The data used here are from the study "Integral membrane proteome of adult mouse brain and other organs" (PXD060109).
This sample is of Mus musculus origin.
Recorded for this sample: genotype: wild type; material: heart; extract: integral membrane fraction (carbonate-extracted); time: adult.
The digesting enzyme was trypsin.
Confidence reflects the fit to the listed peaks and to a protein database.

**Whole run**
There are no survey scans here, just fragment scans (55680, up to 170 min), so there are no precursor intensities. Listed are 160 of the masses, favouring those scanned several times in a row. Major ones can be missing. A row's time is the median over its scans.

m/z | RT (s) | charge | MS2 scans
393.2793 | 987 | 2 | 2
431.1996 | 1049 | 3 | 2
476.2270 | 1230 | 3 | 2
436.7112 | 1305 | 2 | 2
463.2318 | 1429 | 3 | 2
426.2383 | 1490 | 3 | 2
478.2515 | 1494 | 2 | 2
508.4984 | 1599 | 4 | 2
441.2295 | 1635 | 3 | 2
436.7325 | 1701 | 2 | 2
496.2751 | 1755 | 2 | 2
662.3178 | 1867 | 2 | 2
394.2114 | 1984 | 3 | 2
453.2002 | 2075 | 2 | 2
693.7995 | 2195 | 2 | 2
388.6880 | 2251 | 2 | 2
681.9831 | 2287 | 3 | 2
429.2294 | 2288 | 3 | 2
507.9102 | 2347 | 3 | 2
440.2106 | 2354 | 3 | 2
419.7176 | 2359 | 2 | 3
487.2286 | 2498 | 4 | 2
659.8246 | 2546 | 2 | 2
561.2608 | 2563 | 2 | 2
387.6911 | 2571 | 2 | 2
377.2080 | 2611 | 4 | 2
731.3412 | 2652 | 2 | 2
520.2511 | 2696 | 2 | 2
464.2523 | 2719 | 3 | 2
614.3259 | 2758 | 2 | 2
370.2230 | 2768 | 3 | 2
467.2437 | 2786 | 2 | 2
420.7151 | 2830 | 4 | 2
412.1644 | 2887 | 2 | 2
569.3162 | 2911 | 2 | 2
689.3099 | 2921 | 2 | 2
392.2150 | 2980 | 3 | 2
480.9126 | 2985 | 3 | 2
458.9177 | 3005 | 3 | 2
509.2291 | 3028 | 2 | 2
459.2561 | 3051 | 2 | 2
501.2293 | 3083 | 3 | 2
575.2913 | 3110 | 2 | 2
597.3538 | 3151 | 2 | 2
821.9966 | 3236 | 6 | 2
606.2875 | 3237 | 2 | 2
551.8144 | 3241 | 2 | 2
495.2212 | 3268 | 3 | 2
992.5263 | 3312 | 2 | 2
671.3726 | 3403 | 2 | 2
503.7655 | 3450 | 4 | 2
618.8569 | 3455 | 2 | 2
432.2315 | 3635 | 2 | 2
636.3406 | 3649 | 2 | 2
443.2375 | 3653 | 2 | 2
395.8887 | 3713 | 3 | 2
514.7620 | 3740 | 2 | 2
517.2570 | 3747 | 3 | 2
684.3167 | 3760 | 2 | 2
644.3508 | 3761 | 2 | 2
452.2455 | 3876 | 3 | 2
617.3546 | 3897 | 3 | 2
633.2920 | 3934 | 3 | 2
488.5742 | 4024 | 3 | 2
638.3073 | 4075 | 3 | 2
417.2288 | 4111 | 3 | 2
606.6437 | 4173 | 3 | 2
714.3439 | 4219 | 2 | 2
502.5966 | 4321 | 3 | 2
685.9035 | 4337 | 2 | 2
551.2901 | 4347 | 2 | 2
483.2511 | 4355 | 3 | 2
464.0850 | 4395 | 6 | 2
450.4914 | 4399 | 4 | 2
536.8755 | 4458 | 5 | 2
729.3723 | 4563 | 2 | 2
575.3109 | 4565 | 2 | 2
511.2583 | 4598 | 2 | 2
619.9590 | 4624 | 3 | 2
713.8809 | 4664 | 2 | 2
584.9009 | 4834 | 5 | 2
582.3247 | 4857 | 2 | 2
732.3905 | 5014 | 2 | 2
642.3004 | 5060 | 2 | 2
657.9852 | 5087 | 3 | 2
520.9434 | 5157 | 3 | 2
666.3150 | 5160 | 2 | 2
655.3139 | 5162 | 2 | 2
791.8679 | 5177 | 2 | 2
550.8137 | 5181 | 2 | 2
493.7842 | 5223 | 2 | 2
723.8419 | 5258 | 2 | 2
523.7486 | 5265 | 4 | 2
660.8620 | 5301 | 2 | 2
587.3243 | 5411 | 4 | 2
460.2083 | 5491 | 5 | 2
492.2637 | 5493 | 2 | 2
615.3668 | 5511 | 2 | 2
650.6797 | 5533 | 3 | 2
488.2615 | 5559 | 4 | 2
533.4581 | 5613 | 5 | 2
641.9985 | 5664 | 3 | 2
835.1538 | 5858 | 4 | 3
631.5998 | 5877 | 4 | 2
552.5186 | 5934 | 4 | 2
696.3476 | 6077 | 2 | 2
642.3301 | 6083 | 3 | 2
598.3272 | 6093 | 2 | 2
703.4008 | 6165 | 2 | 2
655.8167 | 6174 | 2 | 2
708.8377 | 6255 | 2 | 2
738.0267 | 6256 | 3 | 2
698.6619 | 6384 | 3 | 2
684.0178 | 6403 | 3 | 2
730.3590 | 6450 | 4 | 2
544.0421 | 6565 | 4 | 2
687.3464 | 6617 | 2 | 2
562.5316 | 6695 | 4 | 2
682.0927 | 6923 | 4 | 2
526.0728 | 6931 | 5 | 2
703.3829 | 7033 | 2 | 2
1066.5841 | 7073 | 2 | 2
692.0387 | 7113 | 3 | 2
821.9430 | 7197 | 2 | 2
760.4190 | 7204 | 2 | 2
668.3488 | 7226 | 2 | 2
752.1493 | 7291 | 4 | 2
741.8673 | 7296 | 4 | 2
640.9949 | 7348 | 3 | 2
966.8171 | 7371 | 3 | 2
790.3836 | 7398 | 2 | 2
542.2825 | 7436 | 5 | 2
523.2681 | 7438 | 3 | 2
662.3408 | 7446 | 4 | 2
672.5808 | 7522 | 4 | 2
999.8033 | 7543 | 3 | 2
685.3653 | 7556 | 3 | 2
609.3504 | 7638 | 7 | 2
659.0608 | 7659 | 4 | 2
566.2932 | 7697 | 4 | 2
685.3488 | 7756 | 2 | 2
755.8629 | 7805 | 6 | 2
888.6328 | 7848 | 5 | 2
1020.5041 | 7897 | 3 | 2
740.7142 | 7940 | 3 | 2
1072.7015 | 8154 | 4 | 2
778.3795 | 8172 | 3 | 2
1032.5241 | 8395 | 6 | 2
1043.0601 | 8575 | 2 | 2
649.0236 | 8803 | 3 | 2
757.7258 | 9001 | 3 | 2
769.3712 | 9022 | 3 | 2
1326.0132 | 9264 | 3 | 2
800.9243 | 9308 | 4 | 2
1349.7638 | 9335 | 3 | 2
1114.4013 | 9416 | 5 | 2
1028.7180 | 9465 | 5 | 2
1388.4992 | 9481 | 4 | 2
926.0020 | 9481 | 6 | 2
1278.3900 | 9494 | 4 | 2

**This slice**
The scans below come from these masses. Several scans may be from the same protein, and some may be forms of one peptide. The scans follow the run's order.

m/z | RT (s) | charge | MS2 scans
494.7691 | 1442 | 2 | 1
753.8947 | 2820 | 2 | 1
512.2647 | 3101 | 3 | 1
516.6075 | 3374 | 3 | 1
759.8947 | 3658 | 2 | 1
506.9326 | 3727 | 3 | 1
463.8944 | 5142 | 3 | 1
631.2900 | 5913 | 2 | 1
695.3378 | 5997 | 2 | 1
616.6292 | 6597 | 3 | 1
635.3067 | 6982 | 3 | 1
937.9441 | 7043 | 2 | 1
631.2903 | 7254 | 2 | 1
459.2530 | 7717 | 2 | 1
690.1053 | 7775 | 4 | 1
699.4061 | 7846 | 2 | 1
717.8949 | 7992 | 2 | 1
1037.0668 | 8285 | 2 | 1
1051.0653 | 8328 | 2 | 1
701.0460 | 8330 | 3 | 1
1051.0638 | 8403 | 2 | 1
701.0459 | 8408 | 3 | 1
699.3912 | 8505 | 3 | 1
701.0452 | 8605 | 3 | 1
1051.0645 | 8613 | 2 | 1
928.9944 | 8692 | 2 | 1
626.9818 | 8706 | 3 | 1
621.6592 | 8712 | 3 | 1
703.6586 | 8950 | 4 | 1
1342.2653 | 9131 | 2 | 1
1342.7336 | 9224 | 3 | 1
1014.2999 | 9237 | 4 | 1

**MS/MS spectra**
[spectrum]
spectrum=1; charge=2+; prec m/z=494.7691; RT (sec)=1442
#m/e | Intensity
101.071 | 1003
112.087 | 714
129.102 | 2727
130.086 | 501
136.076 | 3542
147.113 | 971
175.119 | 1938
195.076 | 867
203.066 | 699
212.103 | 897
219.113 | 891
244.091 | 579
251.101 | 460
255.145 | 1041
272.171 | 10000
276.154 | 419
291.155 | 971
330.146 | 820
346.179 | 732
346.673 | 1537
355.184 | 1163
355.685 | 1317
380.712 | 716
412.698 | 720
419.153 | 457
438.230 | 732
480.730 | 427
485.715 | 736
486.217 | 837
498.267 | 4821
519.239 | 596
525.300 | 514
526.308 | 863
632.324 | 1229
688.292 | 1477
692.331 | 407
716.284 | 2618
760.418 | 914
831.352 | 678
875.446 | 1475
Candidate: IDKLNEEK [90%]
Protein: ATP synthase peripheral stalk subunit b, mitochondrial (Atp5pb, Q9CQQ7)
Peak annotations: 129.10: y1-H2O; 130.09: y1-NH3; 147.11: y1; 276.15: y2; 380.71: y6++; 438.23: y7++; 519.24: y4; 632.32: y5; 760.42: y6; 875.45: y7

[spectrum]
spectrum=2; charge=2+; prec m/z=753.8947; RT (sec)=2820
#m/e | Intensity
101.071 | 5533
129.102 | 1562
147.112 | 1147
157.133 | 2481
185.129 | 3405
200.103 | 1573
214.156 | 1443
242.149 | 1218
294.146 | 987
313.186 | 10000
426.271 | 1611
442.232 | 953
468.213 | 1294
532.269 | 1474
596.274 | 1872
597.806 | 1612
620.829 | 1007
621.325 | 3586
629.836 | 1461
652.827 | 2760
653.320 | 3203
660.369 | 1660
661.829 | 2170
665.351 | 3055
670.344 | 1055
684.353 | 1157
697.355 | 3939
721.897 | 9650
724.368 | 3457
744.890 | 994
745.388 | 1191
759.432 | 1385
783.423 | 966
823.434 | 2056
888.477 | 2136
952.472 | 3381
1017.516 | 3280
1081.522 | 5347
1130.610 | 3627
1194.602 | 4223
Candidate: IAQLEEVKQSSM(ox)K [99%]
Protein: ATP synthase peripheral stalk subunit b, mitochondrial (Atp5pb, Q9CQQ7)
Peak annotations: 101.07: imm(Q); 129.10: y1-H2O; 147.11: y1; 157.13: a2; 185.13: b2; 200.10: AQ internal; 214.16: QL-CO internal; 242.15: QL internal; 294.15: y2; 313.19: b3; 426.27: b4; 442.23: AQLE internal; 468.21: y4; 532.27: y5-CH4SO; 596.27: y5; 597.81: y10++; 629.84: y11-CH4SO++; 652.83: y11-H2O++; 653.32: y11-NH3++; 660.37: y6-CH4SO; 661.83: y11++; 665.35: y12-CH4SO++; 684.35: b6; 697.36: y12++; 721.90: precursor-CH4SO++; 724.37: y6; 744.89: precursor-H2O++; 745.39: precursor-NH3++; 759.43: y7-CH4SO; 783.42: b7; 823.43: y7; 888.48: y8-CH4SO; 952.47: y8; 1017.52: y9-CH4SO; 1081.52: y9; 1130.61: y10-CH4SO; 1194.60: y10

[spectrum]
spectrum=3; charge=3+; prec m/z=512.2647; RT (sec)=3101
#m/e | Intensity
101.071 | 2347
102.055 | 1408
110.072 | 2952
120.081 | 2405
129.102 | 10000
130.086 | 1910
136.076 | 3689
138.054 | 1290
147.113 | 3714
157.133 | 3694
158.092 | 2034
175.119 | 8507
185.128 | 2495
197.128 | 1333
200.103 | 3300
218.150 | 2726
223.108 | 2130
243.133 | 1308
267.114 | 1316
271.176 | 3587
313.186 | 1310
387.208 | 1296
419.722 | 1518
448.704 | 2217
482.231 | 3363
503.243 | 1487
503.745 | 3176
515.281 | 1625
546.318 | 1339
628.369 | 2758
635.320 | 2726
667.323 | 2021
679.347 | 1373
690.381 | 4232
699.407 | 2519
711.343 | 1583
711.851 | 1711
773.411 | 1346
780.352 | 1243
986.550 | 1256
Candidate: IAQLEEVKQS(fo)SM(ox)K [20%]; IAQLEEVKQSS(fo)M(ox)K [20%]; something else [60%]
The peaks do not settle the modification site.
Protein: ATP synthase peripheral stalk subunit b, mitochondrial (Atp5pb, Q9CQQ7), if the peptide is right
Peak annotations, taking the likeliest candidate: 101.07: imm(Q); 102.06: imm(E); 129.10: y1-H2O; 130.09: y1-NH3; 147.11: y1; 157.13: a2; 185.13: b2; 313.19: b3; 482.23: y8-NH3++; 667.32: b6-NH3; 679.35: y12-CH4SO++; 711.34: y12++; 711.85: y12++ iso1

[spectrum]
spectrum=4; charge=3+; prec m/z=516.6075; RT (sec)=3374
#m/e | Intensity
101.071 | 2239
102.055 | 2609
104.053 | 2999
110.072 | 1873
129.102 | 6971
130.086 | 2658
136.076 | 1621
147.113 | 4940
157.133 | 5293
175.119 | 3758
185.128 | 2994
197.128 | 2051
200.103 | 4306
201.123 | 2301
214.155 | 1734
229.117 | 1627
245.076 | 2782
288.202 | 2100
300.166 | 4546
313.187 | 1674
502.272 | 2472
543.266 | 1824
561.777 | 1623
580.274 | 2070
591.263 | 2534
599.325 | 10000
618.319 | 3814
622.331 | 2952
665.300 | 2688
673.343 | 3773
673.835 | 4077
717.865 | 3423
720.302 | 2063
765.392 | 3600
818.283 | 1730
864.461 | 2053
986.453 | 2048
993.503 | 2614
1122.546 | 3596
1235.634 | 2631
Relative to scan 2, the neutral mass is about 41.03 Da heavier. Recurring here: scan 2's b2, b3 and y1. Shifted by that mass: that scan's y6 to 765.39, y7 to 864.46, y8 to 993.50, y9 to 1122.55, y10 to 1235.63.
Candidate: IAQLEEVK(cam)QSSMK [90%]
Protein: ATP synthase peripheral stalk subunit b, mitochondrial (Atp5pb, Q9CQQ7)
Peak annotations: 101.07: imm(Q); 102.06: imm(E); 104.05: imm(M); 129.10: y1-H2O; 130.09: y1-NH3; 147.11: y1; 157.13: a2; 185.13: b2; 200.10: AQ internal; 201.12: EV-CO internal; 229.12: EV internal; 313.19: b3; 561.78: y9++; 580.27: y5; 618.32: y10++; 673.34: y11-H2O++; 673.84: y11-NH3++; 717.87: y12++; 765.39: y6; 864.46: y7; 993.50: y8; 1122.55: y9; 1235.63: y10

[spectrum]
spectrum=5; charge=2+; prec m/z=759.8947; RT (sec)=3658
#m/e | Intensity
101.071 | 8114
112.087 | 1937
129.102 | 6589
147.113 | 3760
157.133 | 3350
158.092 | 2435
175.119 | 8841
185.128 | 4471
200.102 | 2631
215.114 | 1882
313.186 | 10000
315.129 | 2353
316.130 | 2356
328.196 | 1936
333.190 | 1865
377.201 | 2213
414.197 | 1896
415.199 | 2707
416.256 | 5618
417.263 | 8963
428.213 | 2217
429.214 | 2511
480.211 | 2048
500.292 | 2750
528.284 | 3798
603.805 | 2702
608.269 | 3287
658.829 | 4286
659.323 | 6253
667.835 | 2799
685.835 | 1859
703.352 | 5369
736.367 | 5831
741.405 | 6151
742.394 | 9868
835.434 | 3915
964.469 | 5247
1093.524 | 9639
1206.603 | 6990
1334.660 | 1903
Candidate: IAQLEEVKQSS(fo)MK [45%]; IAQLEEVKQS(fo)SMK [45%]
The peaks do not settle the modification site.
Protein: ATP synthase peripheral stalk subunit b, mitochondrial (Atp5pb, Q9CQQ7)
Peak annotations, taking the likeliest candidate: 101.07: imm(Q); 129.10: y1-H2O; 147.11: y1; 157.13: a2; 185.13: b2; 200.10: AQ internal; 313.19: b3; 480.21: y4; 603.81: y10++; 608.27: y5; 658.83: y11-H2O++; 659.32: y11-NH3++; 667.84: y11++; 703.35: y12++; 736.37: y6; 835.43: y7; 964.47: y8; 1093.52: y9; 1206.60: y10; 1334.66: y11

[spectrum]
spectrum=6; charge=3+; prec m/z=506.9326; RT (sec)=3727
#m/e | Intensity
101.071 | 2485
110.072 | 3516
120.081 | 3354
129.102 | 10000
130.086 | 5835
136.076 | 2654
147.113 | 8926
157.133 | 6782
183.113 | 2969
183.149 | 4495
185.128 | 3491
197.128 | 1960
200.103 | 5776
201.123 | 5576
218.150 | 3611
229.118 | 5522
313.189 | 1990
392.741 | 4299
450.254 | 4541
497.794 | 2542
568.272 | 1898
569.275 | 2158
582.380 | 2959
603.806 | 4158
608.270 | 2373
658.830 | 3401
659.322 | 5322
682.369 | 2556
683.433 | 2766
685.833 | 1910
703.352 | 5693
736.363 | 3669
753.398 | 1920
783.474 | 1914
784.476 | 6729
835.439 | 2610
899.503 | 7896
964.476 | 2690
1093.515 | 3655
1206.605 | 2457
Candidate: IAQLEEVKQS(fo)SMK [45%]; IAQLEEVKQSS(fo)MK [45%]
The peaks do not settle the modification site.
Protein: ATP synthase peripheral stalk subunit b, mitochondrial (Atp5pb, Q9CQQ7)
Peak annotations, taking the likeliest candidate: 101.07: imm(Q); 129.10: y1-H2O; 130.09: y1-NH3; 147.11: y1; 157.13: a2; 185.13: b2; 313.19: b3; 603.81: y10++; 608.27: y5; 658.83: y11-H2O++; 659.32: y11-NH3++; 703.35: y12++; 736.36: y6; 835.44: y7; 964.48: y8; 1093.52: y9; 1206.61: y10

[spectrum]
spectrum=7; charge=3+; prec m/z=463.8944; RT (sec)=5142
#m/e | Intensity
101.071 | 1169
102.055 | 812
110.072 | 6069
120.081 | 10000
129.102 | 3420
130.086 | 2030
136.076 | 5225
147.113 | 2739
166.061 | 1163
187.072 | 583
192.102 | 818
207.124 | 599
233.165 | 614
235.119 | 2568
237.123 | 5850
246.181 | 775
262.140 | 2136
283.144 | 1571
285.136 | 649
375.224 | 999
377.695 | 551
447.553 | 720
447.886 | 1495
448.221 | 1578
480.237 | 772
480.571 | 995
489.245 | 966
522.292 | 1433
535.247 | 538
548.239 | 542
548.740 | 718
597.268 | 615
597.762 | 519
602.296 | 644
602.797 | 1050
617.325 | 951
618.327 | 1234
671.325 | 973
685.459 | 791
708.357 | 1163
Candidate: (fo)-KYGASFGEFIDK [55%]; K(fo)YGASFGEFIDK [20%]; KYGAS(fo)FGEFIDK [10%]; something else [15%]
The peaks do not settle the modification site.
Protein: ATP synthase peripheral stalk subunit b, mitochondrial (Atp5pb, Q9CQQ7)
Peak annotations, taking the likeliest candidate: 102.06: imm(E); 120.08: imm(F); 129.10: a1; 130.09: y1-NH3; 136.08: imm(Y); 147.11: y1; 187.07: GE internal; 262.14: y2; 375.22: y3; 448.22: b4; 522.29: y4; 535.25: b5; 708.36: y6

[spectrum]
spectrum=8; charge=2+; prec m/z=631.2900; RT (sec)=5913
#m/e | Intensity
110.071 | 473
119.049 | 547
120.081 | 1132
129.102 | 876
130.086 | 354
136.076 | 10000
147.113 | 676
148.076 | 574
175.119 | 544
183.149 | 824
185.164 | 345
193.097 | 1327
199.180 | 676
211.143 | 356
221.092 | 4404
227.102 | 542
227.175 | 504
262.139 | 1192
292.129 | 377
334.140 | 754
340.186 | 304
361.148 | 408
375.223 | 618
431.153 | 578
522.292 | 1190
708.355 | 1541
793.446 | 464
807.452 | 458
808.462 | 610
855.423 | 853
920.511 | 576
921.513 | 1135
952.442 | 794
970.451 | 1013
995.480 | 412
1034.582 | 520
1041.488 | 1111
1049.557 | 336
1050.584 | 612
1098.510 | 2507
Candidate: YGAS(fo)FGEFIDK [90%]
Protein: ATP synthase peripheral stalk subunit b, mitochondrial (Atp5pb, Q9CQQ7)
Peak annotations: 120.08: imm(F); 129.10: y1-H2O; 130.09: y1-NH3; 136.08: imm(Y); 147.11: y1; 193.10: a2; 221.09: b2; 262.14: y2; 292.13: b3; 334.14: AS(fo)F internal; 375.22: y3; 522.29: y4; 708.36: y6; 855.42: y7; 952.44: y8-H2O; 970.45: y8; 1041.49: y9; 1098.51: y10

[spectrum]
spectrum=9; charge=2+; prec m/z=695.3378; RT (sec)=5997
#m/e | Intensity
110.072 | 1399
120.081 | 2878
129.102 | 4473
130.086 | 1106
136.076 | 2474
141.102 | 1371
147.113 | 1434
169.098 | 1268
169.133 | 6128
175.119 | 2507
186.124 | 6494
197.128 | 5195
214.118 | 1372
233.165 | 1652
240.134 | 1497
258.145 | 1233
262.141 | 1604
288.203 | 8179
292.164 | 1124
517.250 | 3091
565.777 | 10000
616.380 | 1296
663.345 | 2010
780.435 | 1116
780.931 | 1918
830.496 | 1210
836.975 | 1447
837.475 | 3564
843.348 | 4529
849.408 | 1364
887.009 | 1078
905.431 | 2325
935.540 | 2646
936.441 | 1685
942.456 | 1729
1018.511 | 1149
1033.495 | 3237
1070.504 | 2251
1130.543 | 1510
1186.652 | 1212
Candidate: unassigned

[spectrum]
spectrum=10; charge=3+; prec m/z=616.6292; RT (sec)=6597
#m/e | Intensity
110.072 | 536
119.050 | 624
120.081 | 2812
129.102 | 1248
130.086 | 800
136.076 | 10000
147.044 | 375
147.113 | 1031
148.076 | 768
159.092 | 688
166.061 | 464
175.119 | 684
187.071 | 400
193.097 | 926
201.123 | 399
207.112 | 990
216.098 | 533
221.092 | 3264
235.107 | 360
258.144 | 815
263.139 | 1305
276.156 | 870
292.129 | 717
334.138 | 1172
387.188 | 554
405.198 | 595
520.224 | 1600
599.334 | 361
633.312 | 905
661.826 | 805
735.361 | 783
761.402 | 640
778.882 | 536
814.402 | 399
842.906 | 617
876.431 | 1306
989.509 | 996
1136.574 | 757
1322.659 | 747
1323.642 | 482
Against scan 8, this peptide measures about 586.30 Da heavier. The peaks in common include that scan's b2, b3 and y1.
Candidate: YGASFGEFIDKLN(deam)EEK [99%]
Protein: ATP synthase peripheral stalk subunit b, mitochondrial (Atp5pb, Q9CQQ7)
Peak annotations: 120.08: imm(F); 129.10: y1-H2O; 130.09: y1-NH3; 136.08: imm(Y); 147.11: y1; 187.07: GE internal; 193.10: a2; 207.11: SF-CO internal; 216.10: GAS internal; 221.09: b2; 235.11: SF internal; 258.14: y2-H2O; 276.16: y2; 292.13: b3; 334.14: FGE internal; 387.19: y3-H2O; 405.20: y3; 520.22: y4; 633.31: y5; 661.83: y11++; 735.36: y12++; 761.40: y6; 778.88: y13++; 814.40: y14++; 842.91: y15++; 876.43: y7; 989.51: y8; 1136.57: y9; 1322.66: y11

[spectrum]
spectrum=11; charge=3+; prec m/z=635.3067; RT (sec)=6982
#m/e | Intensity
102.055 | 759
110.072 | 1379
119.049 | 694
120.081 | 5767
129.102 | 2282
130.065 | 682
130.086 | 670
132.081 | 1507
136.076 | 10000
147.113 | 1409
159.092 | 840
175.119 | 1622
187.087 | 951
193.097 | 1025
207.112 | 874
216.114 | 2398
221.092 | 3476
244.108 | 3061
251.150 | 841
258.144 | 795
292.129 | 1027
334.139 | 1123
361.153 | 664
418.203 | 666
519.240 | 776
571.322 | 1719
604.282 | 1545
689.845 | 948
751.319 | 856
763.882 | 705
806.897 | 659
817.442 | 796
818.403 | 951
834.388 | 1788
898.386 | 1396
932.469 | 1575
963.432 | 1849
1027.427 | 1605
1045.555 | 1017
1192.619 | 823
Compared with scan 10, the neutral mass is about 56.03 Da heavier. Shared peaks include scan 10's b2, b3 and y1. Shifted by that mass, divided by the ion's charge: that scan's y6 to 817.44, y7 to 932.47, y8 to 1045.56, y9 to 1192.62, y11++ to 689.85.
Candidate: YGASFGEFIDK(cam)LNEEK [70%]; something else [30%]
Protein: ATP synthase peripheral stalk subunit b, mitochondrial (Atp5pb, Q9CQQ7), if the peptide is right
Peak annotations: 102.06: imm(E); 120.08: imm(F); 129.10: y1-H2O; 130.09: y1-NH3; 136.08: imm(Y); 147.11: y1; 193.10: a2; 221.09: b2; 258.14: y2-H2O; 292.13: b3; 334.14: FGE internal; 361.15: b4-H2O; 519.24: y4; 689.85: y11++; 806.90: y13++; 817.44: y6; 932.47: y7; 1045.56: y8; 1192.62: y9

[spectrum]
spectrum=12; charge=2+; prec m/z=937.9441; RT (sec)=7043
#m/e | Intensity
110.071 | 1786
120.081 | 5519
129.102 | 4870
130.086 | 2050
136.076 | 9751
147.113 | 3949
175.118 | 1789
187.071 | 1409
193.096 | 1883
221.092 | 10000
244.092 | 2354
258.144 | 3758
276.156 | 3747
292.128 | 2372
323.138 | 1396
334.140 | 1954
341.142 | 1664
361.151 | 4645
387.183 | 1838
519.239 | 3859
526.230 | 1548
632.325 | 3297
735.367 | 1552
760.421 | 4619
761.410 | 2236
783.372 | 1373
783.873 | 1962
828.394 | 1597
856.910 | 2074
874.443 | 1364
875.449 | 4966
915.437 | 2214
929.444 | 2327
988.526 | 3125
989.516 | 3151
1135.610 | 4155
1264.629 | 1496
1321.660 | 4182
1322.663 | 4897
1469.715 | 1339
Compared with scan 8, this peptide measures about 613.31 Da heavier. Shared peaks include scan 8's b2, b3 and y1. Moved by the same mass: scan 8's y2 to 875.45 (y7 here), y3 to 988.53 (y8 here), y4 to 1135.61 (y9 here), y6 to 1321.66 (y11 here).
Candidate: YGAS(fo)FGEFIDKLNEEK [65%]; something else [35%]
Protein: ATP synthase peripheral stalk subunit b, mitochondrial (Atp5pb, Q9CQQ7), if the peptide is right
Peak annotations: 120.08: imm(F); 129.10: y1-H2O; 130.09: y1-NH3; 136.08: imm(Y); 147.11: y1; 187.07: AS(fo) internal; 193.10: a2; 221.09: b2; 244.09: NE internal; 258.14: y2-H2O; 276.16: y2; 292.13: b3; 334.14: AS(fo)F internal; 387.18: y3-H2O; 519.24: y4; 632.33: y5; 760.42: y6; 783.37: y13-H2O++; 783.87: y13-NH3++; 875.45: y7; 929.44: precursor-NH3++; 988.53: y8; 1135.61: y9; 1264.63: y10; 1321.66: y11; 1322.66: y11 iso1

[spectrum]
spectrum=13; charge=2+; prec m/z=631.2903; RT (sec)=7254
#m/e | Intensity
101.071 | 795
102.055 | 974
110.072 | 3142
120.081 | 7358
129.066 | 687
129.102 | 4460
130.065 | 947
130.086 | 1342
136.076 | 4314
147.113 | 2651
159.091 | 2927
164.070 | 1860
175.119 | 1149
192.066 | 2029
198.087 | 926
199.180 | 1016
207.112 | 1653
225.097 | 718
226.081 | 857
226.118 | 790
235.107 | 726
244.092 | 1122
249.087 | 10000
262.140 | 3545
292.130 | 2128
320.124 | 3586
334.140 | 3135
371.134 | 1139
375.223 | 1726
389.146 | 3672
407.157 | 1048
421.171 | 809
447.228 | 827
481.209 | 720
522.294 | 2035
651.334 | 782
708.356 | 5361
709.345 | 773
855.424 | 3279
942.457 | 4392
The same precursor as scan 8, but 22 min later. A modification may sit on another residue here, which would move the fragments between the two sites. Shared peaks include that scan's y1, y2, y3, y4, y6 and y7.
Candidate: (fo)-YGASFGEFIDK [90%]
Protein: ATP synthase peripheral stalk subunit b, mitochondrial (Atp5pb, Q9CQQ7)
Peak annotations: 101.07: GA-CO internal; 102.06: imm(E); 120.08: imm(F); 129.07: GA internal; 129.10: y1-H2O; 130.09: y1-NH3; 136.08: imm(Y); 147.11: y1; 164.07: a1; 192.07: b1; 207.11: SF-CO internal; 235.11: SF internal; 249.09: b2; 262.14: y2; 292.13: a3; 320.12: b3; 334.14: FGE internal; 375.22: y3; 389.15: b4-H2O; 407.16: b4; 421.17: SFGE internal; 481.21: FGEF internal; 522.29: y4; 651.33: y5; 708.36: y6; 855.42: y7; 942.46: y8

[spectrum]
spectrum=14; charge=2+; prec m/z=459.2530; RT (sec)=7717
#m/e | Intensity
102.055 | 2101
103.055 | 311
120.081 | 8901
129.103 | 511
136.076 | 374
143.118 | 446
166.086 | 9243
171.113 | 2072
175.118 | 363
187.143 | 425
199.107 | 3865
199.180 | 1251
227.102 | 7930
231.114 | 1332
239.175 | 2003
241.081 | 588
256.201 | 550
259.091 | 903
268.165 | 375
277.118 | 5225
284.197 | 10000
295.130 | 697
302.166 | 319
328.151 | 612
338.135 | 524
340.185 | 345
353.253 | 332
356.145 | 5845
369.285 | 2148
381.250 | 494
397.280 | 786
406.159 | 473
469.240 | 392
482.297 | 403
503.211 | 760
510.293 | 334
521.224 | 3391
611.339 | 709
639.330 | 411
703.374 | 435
Candidate: LGLIPEEF [99%]
Protein: ATP synthase peripheral stalk subunit b, mitochondrial (Atp5pb, Q9CQQ7)
Peak annotations: 102.06: imm(E); 120.08: imm(F); 143.12: a2; 166.09: y1; 171.11: b2; 199.11: PE-CO internal; 227.10: PE internal; 241.08: EE-H2O internal; 256.20: a3; 259.09: EE internal; 277.12: y2-H2O; 284.20: b3; 295.13: y2; 338.14: PEE-H2O internal; 340.19: IPE internal; 356.15: PEE internal; 369.29: a4; 381.25: GLIP internal; 397.28: b4; 406.16: y3-H2O; 503.21: y4-H2O; 521.22: y4

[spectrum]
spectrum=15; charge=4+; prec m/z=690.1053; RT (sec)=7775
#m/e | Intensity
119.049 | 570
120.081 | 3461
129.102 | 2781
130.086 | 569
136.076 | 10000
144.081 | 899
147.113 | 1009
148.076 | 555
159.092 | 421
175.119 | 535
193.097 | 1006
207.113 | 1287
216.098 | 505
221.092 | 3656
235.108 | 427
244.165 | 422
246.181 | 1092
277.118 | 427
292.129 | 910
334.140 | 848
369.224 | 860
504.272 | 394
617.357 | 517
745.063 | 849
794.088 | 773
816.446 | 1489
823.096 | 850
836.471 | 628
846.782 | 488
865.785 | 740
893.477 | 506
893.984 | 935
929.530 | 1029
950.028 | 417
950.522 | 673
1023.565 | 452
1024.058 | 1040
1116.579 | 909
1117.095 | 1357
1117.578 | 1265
Relative to scan 10, this peptide measures about 909.53 Da heavier. Recurring here: that scan's b2, b3 and y1. Shifted by that mass, divided by the ion's charge: that scan's y11++ to 1116.58 (y19++ here).
Candidate: YGASFGEFIDKLNEEKIAQLEEVK [99%]
Protein: ATP synthase peripheral stalk subunit b, mitochondrial (Atp5pb, Q9CQQ7)
Peak annotations: 120.08: imm(F); 129.10: y1-H2O; 130.09: y1-NH3; 136.08: imm(Y); 147.11: y1; 193.10: a2; 207.11: SF-CO internal; 216.10: GAS internal; 221.09: b2; 235.11: SF internal; 246.18: y2; 277.12: EF internal; 292.13: b3; 334.14: FGE internal; 504.27: y4; 617.36: y5; 816.45: y7; 893.48: y15++; 893.98: y15++ iso1; 929.53: y8; 950.03: y16++; 950.52: y16++ iso1; 1023.57: y17++; 1024.06: y17++ iso1; 1116.58: y19++

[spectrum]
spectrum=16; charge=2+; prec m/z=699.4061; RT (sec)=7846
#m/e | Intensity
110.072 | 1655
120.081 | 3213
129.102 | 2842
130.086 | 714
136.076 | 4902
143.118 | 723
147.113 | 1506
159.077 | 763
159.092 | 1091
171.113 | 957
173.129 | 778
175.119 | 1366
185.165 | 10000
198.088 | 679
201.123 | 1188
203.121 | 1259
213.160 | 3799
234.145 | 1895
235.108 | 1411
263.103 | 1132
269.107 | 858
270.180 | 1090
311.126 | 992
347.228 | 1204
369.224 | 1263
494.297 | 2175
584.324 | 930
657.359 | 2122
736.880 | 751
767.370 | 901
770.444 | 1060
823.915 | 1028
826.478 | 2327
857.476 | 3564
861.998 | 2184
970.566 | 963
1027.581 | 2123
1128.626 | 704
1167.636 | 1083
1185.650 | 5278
Candidate: VLGTGLSLYFLSK [99%]
Protein: ATP synthase peripheral stalk subunit b, mitochondrial (Atp5pb, Q9CQQ7)
Peak annotations: 120.08: imm(F); 129.10: y1-H2O; 130.09: y1-NH3; 136.08: imm(Y); 143.12: LG-CO internal; 147.11: y1; 159.08: GT internal; 171.11: LG internal; 173.13: LS-CO internal; 185.17: a2; 201.12: LS internal; 213.16: b2; 234.15: y2; 270.18: b3; 347.23: y3; 494.30: y4; 584.32: y11-H2O++; 657.36: y5; 770.44: y6; 857.48: y7; 970.57: y8; 1027.58: y9; 1128.63: y10; 1167.64: y11-H2O; 1185.65: y11

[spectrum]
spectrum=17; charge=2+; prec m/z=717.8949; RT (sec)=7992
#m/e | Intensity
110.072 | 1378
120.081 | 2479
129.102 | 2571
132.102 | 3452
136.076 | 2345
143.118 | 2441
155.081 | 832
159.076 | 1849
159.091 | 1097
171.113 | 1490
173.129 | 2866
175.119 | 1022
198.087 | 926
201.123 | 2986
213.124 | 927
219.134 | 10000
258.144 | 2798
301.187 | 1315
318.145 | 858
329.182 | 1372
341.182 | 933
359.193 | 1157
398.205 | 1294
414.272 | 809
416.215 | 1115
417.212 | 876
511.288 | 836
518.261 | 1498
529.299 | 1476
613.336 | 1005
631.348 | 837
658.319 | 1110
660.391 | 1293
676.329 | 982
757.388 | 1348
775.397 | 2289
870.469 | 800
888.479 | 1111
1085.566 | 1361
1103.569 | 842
Candidate: TGVTGPYVLGTGLSL [99%]
Protein: ATP synthase peripheral stalk subunit b, mitochondrial (Atp5pb, Q9CQQ7)
Peak annotations: 132.10: y1; 136.08: imm(Y); 143.12: LG-CO internal; 155.08: GP internal; 159.08: b2; 171.11: LG internal; 201.12: y2-H2O; 219.13: y2; 258.14: b3; 318.15: GPY internal; 329.18: LGTG internal; 341.18: b4-H2O; 359.19: b4; 398.21: b5-H2O; 416.22: b5; 417.21: GPYV internal; 529.30: y6-H2O; 631.35: PYVLGT internal; 658.32: b7-H2O; 660.39: y7; 676.33: b7; 757.39: b8-H2O; 775.40: b8; 870.47: b9-H2O; 888.48: b9; 1085.57: b12-H2O; 1103.57: b12

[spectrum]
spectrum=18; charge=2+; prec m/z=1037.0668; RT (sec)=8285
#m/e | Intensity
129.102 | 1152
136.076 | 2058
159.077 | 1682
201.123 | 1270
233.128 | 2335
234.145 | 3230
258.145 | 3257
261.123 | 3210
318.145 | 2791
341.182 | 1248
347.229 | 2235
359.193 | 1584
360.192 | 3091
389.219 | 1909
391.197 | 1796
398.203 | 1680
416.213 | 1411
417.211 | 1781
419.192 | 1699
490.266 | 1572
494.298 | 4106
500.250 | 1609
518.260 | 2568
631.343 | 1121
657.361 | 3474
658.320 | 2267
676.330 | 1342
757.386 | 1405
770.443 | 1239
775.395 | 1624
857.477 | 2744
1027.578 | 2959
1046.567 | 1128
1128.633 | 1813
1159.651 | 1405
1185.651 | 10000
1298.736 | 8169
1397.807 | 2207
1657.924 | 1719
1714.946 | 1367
Against scan 17, this peptide measures about 638.34 Da heavier. Recurring here: scan 17's b2, b3, b4, b5, b7 and b8. Moved by the same mass: that scan's y1 to 770.44 (y6 here), y2 to 857.48 (y7 here), y7 to 1298.74 (y12 here).
Candidate: TGVTGPYVLGTGLSLYFLSK [99%]
Protein: ATP synthase peripheral stalk subunit b, mitochondrial (Atp5pb, Q9CQQ7)
Peak annotations: 129.10: y1-H2O; 136.08: imm(Y); 159.08: b2; 201.12: VT internal; 233.13: PY-CO internal; 234.15: y2; 258.15: b3; 261.12: PY internal; 318.15: GPY internal; 341.18: b4-H2O; 347.23: y3; 359.19: b4; 360.19: PYV internal; 398.20: b5-H2O; 416.21: b5; 417.21: GPYV internal; 419.19: TGPY internal; 494.30: y4; 631.34: PYVLGT internal; 657.36: y5; 658.32: b7-H2O; 676.33: b7; 757.39: b8-H2O; 770.44: y6; 775.40: b8; 857.48: y7; 1027.58: y9; 1128.63: y10; 1185.65: y11; 1298.74: y12; 1397.81: y13; 1657.92: y15; 1714.95: y16

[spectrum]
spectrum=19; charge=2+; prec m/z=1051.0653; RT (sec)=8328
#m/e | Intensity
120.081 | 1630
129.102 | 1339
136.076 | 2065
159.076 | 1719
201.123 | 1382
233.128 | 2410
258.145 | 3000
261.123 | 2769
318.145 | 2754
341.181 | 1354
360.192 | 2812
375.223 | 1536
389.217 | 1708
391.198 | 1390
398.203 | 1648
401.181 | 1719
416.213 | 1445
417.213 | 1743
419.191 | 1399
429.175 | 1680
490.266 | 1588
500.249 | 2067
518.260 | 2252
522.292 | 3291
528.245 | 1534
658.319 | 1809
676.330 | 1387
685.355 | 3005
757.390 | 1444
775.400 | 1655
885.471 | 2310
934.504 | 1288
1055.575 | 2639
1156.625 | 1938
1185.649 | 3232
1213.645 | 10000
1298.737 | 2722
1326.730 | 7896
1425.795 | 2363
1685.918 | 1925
Relative to scan 18, the neutral mass is about 28.00 Da heavier. Recurring here: that scan's b2, b3, b5, b7 and b8. Moved by the same mass: that scan's y3 to 375.22, y4 to 522.29, y5 to 685.36, y7 to 885.47, y9 to 1055.58.
Candidate: TGVTGPYVLGTGLSLYFLS(fo)K [90%]
Protein: ATP synthase peripheral stalk subunit b, mitochondrial (Atp5pb, Q9CQQ7)
Peak annotations: 120.08: imm(F); 129.10: y1-H2O; 136.08: imm(Y); 159.08: b2; 201.12: VT internal; 233.13: PY-CO internal; 258.15: b3; 261.12: PY internal; 318.15: GPY internal; 341.18: b4-H2O; 360.19: PYV internal; 375.22: y3; 398.20: b5-H2O; 416.21: b5; 417.21: GPYV internal; 419.19: TGPY internal; 522.29: y4; 658.32: b7-H2O; 676.33: b7; 685.36: y5; 757.39: b8-H2O; 775.40: b8; 885.47: y7; 1055.58: y9; 1156.63: y10; 1213.65: y11; 1326.73: y12; 1425.80: y13; 1685.92: y15

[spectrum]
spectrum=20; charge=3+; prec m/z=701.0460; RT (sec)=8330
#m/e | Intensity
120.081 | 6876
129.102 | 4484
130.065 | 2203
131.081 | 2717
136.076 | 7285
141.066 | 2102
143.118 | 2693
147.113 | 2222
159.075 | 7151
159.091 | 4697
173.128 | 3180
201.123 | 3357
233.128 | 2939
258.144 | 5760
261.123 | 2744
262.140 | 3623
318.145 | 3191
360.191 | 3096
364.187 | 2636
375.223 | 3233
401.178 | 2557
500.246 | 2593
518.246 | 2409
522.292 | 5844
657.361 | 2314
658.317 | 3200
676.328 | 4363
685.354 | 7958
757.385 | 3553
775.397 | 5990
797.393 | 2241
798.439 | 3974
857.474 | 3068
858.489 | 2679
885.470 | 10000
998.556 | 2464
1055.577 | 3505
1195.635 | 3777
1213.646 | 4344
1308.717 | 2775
Candidate: unassigned

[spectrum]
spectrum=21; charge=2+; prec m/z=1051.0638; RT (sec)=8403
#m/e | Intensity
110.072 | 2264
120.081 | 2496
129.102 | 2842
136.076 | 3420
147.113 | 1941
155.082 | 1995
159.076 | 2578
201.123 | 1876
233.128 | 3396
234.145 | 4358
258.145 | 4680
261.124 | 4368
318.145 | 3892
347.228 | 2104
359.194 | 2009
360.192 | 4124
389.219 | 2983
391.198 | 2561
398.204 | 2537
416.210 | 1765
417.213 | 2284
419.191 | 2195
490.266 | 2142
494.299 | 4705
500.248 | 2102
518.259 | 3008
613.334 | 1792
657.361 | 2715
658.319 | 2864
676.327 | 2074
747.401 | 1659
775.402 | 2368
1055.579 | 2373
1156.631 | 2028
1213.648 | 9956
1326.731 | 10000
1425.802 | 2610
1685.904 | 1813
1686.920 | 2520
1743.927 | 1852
The same precursor as scan 19. A modification may sit on another residue here, which would move the fragments between the two sites. Shared peaks include that scan's b7, b8, y9, y10, y11, y12, y13 and y15.
Candidate: TGVTGPYVLGTGLS(fo)LYFLSK [85%]; something else [15%]
Protein: ATP synthase peripheral stalk subunit b, mitochondrial (Atp5pb, Q9CQQ7)
Peak annotations: 120.08: imm(F); 129.10: y1-H2O; 136.08: imm(Y); 147.11: y1; 155.08: GP internal; 159.08: b2; 201.12: VT internal; 233.13: PY-CO internal; 234.15: y2; 258.15: b3; 261.12: PY internal; 318.15: GPY internal; 347.23: y3; 359.19: b4; 360.19: PYV internal; 398.20: b5-H2O; 416.21: b5; 417.21: GPYV internal; 419.19: TGPY internal; 494.30: y4; 657.36: y5; 658.32: b7-H2O; 676.33: b7; 747.40: a8; 775.40: b8; 1055.58: y9; 1156.63: y10; 1213.65: y11; 1326.73: y12; 1425.80: y13; 1685.90: y15; 1686.92: y15 iso1

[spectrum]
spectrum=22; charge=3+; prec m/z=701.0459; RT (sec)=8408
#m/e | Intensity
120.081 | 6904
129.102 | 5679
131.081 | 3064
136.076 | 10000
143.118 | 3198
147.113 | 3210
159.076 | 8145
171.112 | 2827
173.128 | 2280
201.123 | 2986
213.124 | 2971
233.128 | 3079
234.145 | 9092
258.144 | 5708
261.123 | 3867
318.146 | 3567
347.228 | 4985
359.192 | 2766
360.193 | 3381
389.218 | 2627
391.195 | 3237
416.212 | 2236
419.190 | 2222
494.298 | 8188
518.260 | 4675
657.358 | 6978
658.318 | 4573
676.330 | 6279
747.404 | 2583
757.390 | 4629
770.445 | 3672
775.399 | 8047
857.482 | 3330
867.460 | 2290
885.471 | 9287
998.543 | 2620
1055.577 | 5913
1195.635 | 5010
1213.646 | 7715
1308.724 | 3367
The same neutral mass as scan 19, in a different charge state. A modification may sit on another residue here, which would move the fragments between the two sites. The peaks in common include scan 19's b2, b3, b5, b7, b8, y7, y9 and y11.
Candidate: TGVTGPYVLGTGLS(fo)LYFLSK [90%]
Protein: ATP synthase peripheral stalk subunit b, mitochondrial (Atp5pb, Q9CQQ7)
Peak annotations: 120.08: imm(F); 129.10: y1-H2O; 131.08: a2; 136.08: imm(Y); 143.12: LG-CO internal; 147.11: y1; 159.08: b2; 171.11: LG internal; 173.13: VT-CO internal; 201.12: VT internal; 233.13: PY-CO internal; 234.15: y2; 258.14: b3; 261.12: PY internal; 318.15: GPY internal; 347.23: y3; 359.19: b4; 360.19: PYV internal; 416.21: b5; 419.19: TGPY internal; 494.30: y4; 657.36: y5; 658.32: b7-H2O; 676.33: b7; 747.40: a8; 757.39: b8-H2O; 770.45: y6; 775.40: b8; 867.46: y7-H2O; 885.47: y7; 998.54: y8; 1055.58: y9; 1195.64: y11-H2O; 1213.65: y11; 1308.72: y12-H2O

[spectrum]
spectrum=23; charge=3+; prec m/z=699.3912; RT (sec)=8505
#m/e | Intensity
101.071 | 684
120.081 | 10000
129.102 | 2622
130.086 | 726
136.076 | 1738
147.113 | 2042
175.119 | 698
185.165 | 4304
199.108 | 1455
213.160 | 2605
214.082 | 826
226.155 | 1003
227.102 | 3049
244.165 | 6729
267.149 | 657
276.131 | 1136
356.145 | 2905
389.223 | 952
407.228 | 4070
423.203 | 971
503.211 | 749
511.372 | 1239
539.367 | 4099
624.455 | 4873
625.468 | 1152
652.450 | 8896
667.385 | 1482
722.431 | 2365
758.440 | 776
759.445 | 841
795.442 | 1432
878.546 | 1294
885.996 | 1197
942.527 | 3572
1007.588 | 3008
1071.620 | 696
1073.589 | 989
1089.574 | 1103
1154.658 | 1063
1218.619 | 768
Candidate: VRLGLIPEEFFQFLYPK [99%]
Protein: ATP synthase peripheral stalk subunit b, mitochondrial (Atp5pb, Q9CQQ7)
Peak annotations: 101.07: imm(Q); 120.08: b2-NH3++; 129.10: y1-H2O; 130.09: y1-NH3; 136.08: imm(Y); 147.11: y1; 199.11: PE-CO internal; 226.16: y2-H2O; 227.10: PE internal; 244.17: y2; 356.15: PEE internal; 407.23: y3; 423.20: FFQ internal; 503.21: PEEF internal; 511.37: a5; 539.37: b5; 624.46: a6; 652.45: b6; 667.39: y5; 795.44: y6; 878.55: b8; 1007.59: b9; 1089.57: y8; 1154.66: b10; 1218.62: y9

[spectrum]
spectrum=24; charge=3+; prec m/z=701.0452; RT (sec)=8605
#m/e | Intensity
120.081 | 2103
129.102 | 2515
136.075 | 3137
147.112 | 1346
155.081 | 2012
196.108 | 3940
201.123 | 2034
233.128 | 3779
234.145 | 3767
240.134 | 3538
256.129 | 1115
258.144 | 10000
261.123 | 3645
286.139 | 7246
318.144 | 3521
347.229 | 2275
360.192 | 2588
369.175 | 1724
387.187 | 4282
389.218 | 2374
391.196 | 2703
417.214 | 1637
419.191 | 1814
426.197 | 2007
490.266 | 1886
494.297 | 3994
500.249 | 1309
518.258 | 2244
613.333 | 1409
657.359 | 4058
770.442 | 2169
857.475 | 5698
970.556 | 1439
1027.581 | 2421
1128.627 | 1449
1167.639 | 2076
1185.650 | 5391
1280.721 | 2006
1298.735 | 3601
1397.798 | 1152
Candidate: TGVT(fo)GPYVLGTGLSLYFLSK [40%]; (fo)-TGVTGPYVLGTGLSLYFLSK [35%]; T(fo)GVTGPYVLGTGLSLYFLSK [10%]
The peaks do not settle the modification site.
Protein: ATP synthase peripheral stalk subunit b, mitochondrial (Atp5pb, Q9CQQ7)
Peak annotations, taking the likeliest candidate: 120.08: imm(F); 129.10: y1-H2O; 136.08: imm(Y); 147.11: y1; 155.08: GP internal; 201.12: LS internal; 233.13: PY-CO internal; 234.15: y2; 240.13: b3-H2O; 258.14: b3; 261.12: PY internal; 286.14: GVT(fo) internal; 318.14: GPY internal; 347.23: y3; 360.19: PYV internal; 369.18: b4-H2O; 387.19: b4; 417.21: GPYV internal; 426.20: b5-H2O; 494.30: y4; 657.36: y5; 770.44: y6; 857.48: y7; 970.56: y8; 1027.58: y9; 1128.63: y10; 1167.64: y11-H2O; 1185.65: y11; 1280.72: y12-H2O; 1298.74: y12; 1397.80: y13

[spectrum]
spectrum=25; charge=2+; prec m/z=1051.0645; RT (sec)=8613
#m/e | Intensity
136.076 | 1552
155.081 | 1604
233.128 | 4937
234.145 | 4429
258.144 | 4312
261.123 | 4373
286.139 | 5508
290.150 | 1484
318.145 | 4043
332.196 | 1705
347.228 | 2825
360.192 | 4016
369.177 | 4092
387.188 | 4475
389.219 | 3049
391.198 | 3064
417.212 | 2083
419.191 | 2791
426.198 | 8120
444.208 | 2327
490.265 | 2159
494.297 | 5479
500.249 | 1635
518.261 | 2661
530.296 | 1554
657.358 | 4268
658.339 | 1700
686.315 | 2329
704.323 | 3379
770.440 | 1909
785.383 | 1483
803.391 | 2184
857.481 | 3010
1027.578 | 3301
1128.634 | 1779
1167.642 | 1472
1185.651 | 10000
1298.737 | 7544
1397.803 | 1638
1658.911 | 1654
Same precursor as scan 21, but 4 min later. A modification may sit on another residue here, which would move the fragments between the two sites. The peaks in common include that scan's y2, y3, y4 and y5.
Candidate: (fo)-TGVTGPYVLGTGLSLYFLSK [60%]; T(fo)GVTGPYVLGTGLSLYFLSK [15%]; TGVT(fo)GPYVLGTGLSLYFLSK [10%]; something else [15%]
The peaks do not settle the modification site.
Protein: ATP synthase peripheral stalk subunit b, mitochondrial (Atp5pb, Q9CQQ7)
Peak annotations, taking the likeliest candidate: 136.08: imm(Y); 155.08: GP internal; 233.13: PY-CO internal; 234.15: y2; 258.14: a3; 261.12: PY internal; 286.14: b3; 318.15: GPY internal; 347.23: y3; 360.19: PYV internal; 369.18: b4-H2O; 387.19: b4; 417.21: GPYV internal; 419.19: TGPY internal; 426.20: b5-H2O; 444.21: b5; 494.30: y4; 530.30: PYVLG internal; 657.36: y5; 686.32: b7-H2O; 704.32: b7; 770.44: y6; 785.38: b8-H2O; 803.39: b8; 857.48: y7; 1027.58: y9; 1128.63: y10; 1167.64: y11-H2O; 1185.65: y11; 1298.74: y12; 1397.80: y13

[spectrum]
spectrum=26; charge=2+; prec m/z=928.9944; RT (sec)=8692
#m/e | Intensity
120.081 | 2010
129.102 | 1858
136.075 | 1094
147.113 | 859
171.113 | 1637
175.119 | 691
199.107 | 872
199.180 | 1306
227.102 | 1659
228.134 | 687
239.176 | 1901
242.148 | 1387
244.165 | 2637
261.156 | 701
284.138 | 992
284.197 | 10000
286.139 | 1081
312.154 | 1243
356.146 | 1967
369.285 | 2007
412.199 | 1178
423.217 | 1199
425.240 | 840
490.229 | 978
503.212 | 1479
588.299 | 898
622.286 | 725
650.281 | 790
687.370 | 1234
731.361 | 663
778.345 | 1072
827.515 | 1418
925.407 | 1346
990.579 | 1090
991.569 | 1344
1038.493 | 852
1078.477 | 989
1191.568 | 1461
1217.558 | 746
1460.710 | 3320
Candidate: LGLIPEEFFQFLYP(ox)K [15%]; LGLIP(ox)EEFFQFLYPK [15%]; something else [70%]
The peaks do not settle the modification site.
Protein: ATP synthase peripheral stalk subunit b, mitochondrial (Atp5pb, Q9CQQ7), if the peptide is right
Peak annotations, taking the likeliest candidate: 120.08: imm(F); 129.10: y1-H2O; 136.08: imm(Y); 147.11: y1; 171.11: b2; 242.15: y2-H2O; 284.20: b3; 356.15: PEE internal; 503.21: PEEF internal; 650.28: PEEFF internal; 778.35: PEEFFQ internal; 1460.71: y11

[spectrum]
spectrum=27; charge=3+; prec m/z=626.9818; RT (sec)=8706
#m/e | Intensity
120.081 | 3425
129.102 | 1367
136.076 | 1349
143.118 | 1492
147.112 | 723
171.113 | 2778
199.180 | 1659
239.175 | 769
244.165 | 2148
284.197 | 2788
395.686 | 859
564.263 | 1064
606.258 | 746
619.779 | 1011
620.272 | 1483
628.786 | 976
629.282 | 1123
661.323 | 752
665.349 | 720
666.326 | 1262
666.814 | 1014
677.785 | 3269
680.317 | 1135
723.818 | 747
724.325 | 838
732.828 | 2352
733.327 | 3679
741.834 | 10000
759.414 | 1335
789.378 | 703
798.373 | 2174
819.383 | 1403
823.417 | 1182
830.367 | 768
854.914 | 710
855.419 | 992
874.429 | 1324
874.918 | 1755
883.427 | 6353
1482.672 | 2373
Against scan 14, this peptide measures about 961.43 Da heavier. Recurring here: scan 14's b2 and b3. Shifted by that mass: that scan's y4 to 1482.67 (y11 here).
Candidate: LGLIPEEFFQFLYPK with a calcium ion in place of two protons (+37.947 Da); the site is not settled [90%]
Protein: ATP synthase peripheral stalk subunit b, mitochondrial (Atp5pb, Q9CQQ7)
Peak annotations: 120.08: imm(F); 129.10: y1-H2O; 136.08: imm(Y); 143.12: a2; 147.11: y1; 171.11: b2; 244.17: y2; 284.20: b3; 619.78: y9-H2O++; 620.27: y9-NH3++; 628.79: y9++; 629.28: y9++ iso1; 732.83: y11-H2O++; 733.33: y11-NH3++; 741.83: y11++; 798.37: y12++; 854.91: y13++; 855.42: y13++ iso1; 874.43: y14-H2O++; 874.92: y14-NH3++; 883.43: y14++; 1482.67: y11

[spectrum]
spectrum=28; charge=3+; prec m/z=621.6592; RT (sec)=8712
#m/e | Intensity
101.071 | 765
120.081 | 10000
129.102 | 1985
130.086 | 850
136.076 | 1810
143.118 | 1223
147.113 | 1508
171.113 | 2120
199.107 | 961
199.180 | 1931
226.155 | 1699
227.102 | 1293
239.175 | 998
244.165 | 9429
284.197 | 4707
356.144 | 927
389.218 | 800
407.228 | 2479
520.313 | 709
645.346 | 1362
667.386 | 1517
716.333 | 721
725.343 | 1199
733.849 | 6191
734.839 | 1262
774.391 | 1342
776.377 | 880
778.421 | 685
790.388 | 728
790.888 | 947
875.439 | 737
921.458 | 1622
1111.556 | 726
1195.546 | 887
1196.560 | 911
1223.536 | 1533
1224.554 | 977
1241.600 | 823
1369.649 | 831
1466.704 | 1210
Relative to scan 27, the neutral mass is about 15.97 Da lighter. The peaks in common include that scan's b2, b3, y1 and y2. Moved by the same mass, divided by the ion's charge: scan 27's y11 to 1466.70, y11++ to 733.85, y12++ to 790.39, y14++ to 875.44.
Candidate: LGLIPEEFFQFLYPK + a sodium ion in place of a proton (+21.982 Da) (site open) [90%]
Protein: ATP synthase peripheral stalk subunit b, mitochondrial (Atp5pb, Q9CQQ7)
Peak annotations: 101.07: imm(Q); 120.08: imm(F); 129.10: y1-H2O; 130.09: y1-NH3; 136.08: imm(Y); 143.12: a2; 147.11: y1; 171.11: b2; 226.16: y2-H2O; 244.17: y2; 284.20: b3; 389.22: y3-H2O; 407.23: y3; 520.31: y4; 645.35: b6; 667.39: y5; 725.34: y11-NH3++; 733.85: y11++; 774.39: b7; 778.42: y6-NH3; 790.39: y12++; 790.89: y12++ iso1; 875.44: y14++; 921.46: b8; 1369.65: y10; 1466.70: y11

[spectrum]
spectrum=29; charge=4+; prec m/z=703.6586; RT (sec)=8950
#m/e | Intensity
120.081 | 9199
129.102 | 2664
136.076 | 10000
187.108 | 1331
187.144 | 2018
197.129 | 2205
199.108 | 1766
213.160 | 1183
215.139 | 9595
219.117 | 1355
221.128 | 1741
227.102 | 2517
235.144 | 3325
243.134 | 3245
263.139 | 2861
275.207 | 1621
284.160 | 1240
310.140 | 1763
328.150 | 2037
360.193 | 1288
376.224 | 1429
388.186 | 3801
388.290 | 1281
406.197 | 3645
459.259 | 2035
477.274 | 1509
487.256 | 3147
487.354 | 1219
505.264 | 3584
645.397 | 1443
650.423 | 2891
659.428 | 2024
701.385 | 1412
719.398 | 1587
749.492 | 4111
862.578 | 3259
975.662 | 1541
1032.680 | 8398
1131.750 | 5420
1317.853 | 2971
Candidate: EIYVITPETFSTISVVGLIVYVIKK [99%]
Protein: ATP synthase peripheral stalk subunit b, mitochondrial (Atp5pb, Q9CQQ7)
Peak annotations: 120.08: imm(F); 129.10: y1-H2O; 136.08: imm(Y); 187.11: SV internal; 199.11: TP internal; 213.16: VI internal; 215.14: a2; 227.10: PE internal; 235.14: YV-CO internal; 243.13: b2; 263.14: YV internal; 275.21: y2; 310.14: TPE-H2O internal; 328.15: TPE internal; 376.22: IYV internal; 388.19: b3-H2O; 388.29: y3; 406.20: b3; 477.27: a4; 487.26: b4-H2O; 505.26: b4; 650.42: y5; 659.43: y12++; 701.39: b6-H2O; 719.40: b6; 749.49: y6; 862.58: y7; 975.66: y8; 1032.68: y9; 1131.75: y10; 1317.85: y12

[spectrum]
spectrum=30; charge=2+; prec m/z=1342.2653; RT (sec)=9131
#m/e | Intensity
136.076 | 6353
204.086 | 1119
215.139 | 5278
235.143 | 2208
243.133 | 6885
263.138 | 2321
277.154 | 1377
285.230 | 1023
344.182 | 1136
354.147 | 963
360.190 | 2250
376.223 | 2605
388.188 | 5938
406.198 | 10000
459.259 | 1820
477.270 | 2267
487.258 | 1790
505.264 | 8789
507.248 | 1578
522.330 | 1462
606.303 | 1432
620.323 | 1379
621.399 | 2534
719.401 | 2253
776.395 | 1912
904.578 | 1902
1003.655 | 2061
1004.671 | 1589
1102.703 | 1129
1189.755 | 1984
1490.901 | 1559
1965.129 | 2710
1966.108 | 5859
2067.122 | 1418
Compared with scan 29, the neutral mass is about 128.09 Da lighter. Recurring here: that scan's b2, b3, b4 and b6. Moved by the same mass: that scan's y5 to 522.33 (y4 here), y6 to 621.40 (y5 here), y9 to 904.58 (y8 here), y10 to 1003.66 (y9 here), y12 to 1189.76 (y11 here).
Candidate: EIYVITPETFSTISVVGLIVYVIK [90%]
Protein: ATP synthase peripheral stalk subunit b, mitochondrial (Atp5pb, Q9CQQ7)
Peak annotations: 136.08: imm(Y); 215.14: a2; 235.14: YV-CO internal; 243.13: b2; 263.14: YV internal; 277.15: IY internal; 376.22: IYV internal; 388.19: b3-H2O; 406.20: b3; 477.27: a4; 487.26: b4-H2O; 505.26: b4; 522.33: y4; 621.40: y5; 719.40: b6; 904.58: y8; 1003.66: y9; 1189.76: y11; 1490.90: y14; 1965.13: y18

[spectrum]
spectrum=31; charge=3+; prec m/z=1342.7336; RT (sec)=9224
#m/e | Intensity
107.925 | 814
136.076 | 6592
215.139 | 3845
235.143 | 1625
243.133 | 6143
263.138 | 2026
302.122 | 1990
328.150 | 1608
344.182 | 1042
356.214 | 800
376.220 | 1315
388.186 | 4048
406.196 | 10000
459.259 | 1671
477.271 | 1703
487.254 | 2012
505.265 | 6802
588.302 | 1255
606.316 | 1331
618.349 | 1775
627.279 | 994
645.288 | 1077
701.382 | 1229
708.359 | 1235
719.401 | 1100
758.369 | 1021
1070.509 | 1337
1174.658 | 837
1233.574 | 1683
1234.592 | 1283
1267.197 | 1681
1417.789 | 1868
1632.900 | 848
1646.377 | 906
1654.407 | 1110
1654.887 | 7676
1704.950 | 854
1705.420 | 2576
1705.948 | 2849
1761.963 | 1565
Compared with scan 29, this peptide measures about 1214.57 Da heavier. Recurring here: that scan's b2, b3, b4 and b6.
Candidate: EIYVITPETFSTISVVGLIVYVIKKYGASFGEFIDK [60%]; something else [40%]
Protein: ATP synthase peripheral stalk subunit b, mitochondrial (Atp5pb, Q9CQQ7), if the peptide is right
Peak annotations: 136.08: imm(Y); 215.14: a2; 235.14: YV-CO internal; 243.13: b2; 263.14: YV internal; 328.15: TPE internal; 376.22: IYV internal; 388.19: b3-H2O; 406.20: b3; 477.27: a4; 487.25: b4-H2O; 505.27: b4; 618.35: b5; 701.38: b6-H2O; 708.36: y6; 719.40: b6; 1070.51: y10; 1233.57: y11; 1654.41: y30++; 1704.95: y31++; 1761.96: b16-H2O

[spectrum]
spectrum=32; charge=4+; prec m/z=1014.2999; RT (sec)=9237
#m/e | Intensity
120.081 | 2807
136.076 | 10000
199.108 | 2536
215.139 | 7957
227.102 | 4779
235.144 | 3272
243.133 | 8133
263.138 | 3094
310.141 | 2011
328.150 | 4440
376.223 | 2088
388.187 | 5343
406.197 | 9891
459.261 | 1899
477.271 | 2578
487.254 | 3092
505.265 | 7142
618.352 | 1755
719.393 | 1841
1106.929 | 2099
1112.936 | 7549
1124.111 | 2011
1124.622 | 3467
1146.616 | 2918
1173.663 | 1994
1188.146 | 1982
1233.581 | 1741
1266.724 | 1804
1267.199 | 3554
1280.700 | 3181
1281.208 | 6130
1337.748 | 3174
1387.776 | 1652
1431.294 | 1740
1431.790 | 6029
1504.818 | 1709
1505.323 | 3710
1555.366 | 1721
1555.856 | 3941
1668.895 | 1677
Candidate: EIYVITPETFSTIS(fo)VVGLIVYVIKKYGASFGEFIDK [25%]; EIYVITPETFST(fo)ISVVGLIVYVIKKYGASFGEFIDK [5%]; something else [70%]
The peaks do not settle the modification site.
Protein: ATP synthase peripheral stalk subunit b, mitochondrial (Atp5pb, Q9CQQ7), if the peptide is right
Peak annotations, taking the likeliest candidate: 120.08: imm(F); 136.08: imm(Y); 199.11: TP internal; 215.14: a2; 227.10: PE internal; 235.14: YV-CO internal; 243.13: b2; 263.14: YV internal; 310.14: TPE-H2O internal; 328.15: TPE internal; 376.22: IYV internal; 388.19: b3-H2O; 406.20: b3; 477.27: a4; 487.25: b4-H2O; 505.27: b4; 618.35: b5; 719.39: b6; 1124.11: y20++; 1124.62: y20++ iso1; 1173.66: y21++; 1233.58: y11; 1280.70: y23++; 1281.21: y23++ iso1; 1387.78: y25++; 1431.29: y26++; 1504.82: y27++; 1505.32: y27++ iso1; 1555.37: y28++; 1555.86: y28++ iso1

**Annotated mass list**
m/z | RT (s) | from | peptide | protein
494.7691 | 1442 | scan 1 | IDKLNEEK | Atp5pb
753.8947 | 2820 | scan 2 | IAQLEEVKQSSM(ox)K | Atp5pb
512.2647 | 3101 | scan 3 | IAQLEEVKQS(fo)SM(ox)K (only a guess) | Atp5pb, if the peptide is right
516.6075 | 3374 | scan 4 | IAQLEEVK(cam)QSSMK | Atp5pb
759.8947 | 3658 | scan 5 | IAQLEEVKQSS(fo)MK (site uncertain) | Atp5pb
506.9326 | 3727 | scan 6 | IAQLEEVKQS(fo)SMK (site uncertain) | Atp5pb
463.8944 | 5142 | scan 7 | (fo)-KYGASFGEFIDK (site uncertain) | Atp5pb
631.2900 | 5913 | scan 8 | YGAS(fo)FGEFIDK | Atp5pb
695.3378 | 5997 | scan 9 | unknown | -
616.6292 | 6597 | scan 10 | YGASFGEFIDKLN(deam)EEK | Atp5pb
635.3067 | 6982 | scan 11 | YGASFGEFIDK(cam)LNEEK (uncertain) | Atp5pb, if the peptide is right
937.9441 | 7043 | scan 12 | YGAS(fo)FGEFIDKLNEEK (uncertain) | Atp5pb, if the peptide is right
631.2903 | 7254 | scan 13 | (fo)-YGASFGEFIDK | Atp5pb
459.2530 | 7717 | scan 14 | LGLIPEEF | Atp5pb
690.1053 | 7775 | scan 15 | YGASFGEFIDKLNEEKIAQLEEVK | Atp5pb
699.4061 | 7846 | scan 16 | VLGTGLSLYFLSK | Atp5pb
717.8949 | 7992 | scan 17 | TGVTGPYVLGTGLSL | Atp5pb
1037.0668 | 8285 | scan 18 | TGVTGPYVLGTGLSLYFLSK | Atp5pb
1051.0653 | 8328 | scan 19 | TGVTGPYVLGTGLSLYFLS(fo)K | Atp5pb
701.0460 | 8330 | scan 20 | unknown | -
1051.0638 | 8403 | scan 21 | TGVTGPYVLGTGLS(fo)LYFLSK | Atp5pb
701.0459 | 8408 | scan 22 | TGVTGPYVLGTGLS(fo)LYFLSK | Atp5pb
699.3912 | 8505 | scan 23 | VRLGLIPEEFFQFLYPK | Atp5pb
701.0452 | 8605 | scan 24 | TGVT(fo)GPYVLGTGLSLYFLSK (site uncertain) | Atp5pb
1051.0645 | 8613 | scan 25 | (fo)-TGVTGPYVLGTGLSLYFLSK (site uncertain) | Atp5pb
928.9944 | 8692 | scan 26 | LGLIPEEFFQFLYP(ox)K (only a guess) | Atp5pb, if the peptide is right
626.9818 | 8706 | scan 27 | LGLIPEEFFQFLYPK + a calcium ion in place of two protons (+37.947 Da) (site open) | Atp5pb
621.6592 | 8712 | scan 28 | LGLIPEEFFQFLYPK, carrying a sodium ion in place of a proton (+21.982 Da) at an undetermined site | Atp5pb
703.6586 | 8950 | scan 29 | EIYVITPETFSTISVVGLIVYVIKK | Atp5pb
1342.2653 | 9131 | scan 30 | EIYVITPETFSTISVVGLIVYVIK | Atp5pb
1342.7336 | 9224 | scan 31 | EIYVITPETFSTISVVGLIVYVIKKYGASFGEFIDK (uncertain) | Atp5pb, if the peptide is right
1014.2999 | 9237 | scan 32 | EIYVITPETFSTIS(fo)VVGLIVYVIKKYGASFGEFIDK (only a guess) | Atp5pb, if the peptide is right

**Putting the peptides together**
- Scans 1, 2, 4, 5, 6, 7, 8, 10, 13, 14, 15, 16, 17, 18, 19, 21, 22, 23, 24, 25, 27, 28, 29 and 30: 14 peptides of ATP synthase peripheral stalk subunit b, mitochondrial (Atp5pb, Q9CQQ7). These scans cover residues 54-144 of its 256 residues. Scans 3, 11, 12, 26, 31 and 32 may belong here too.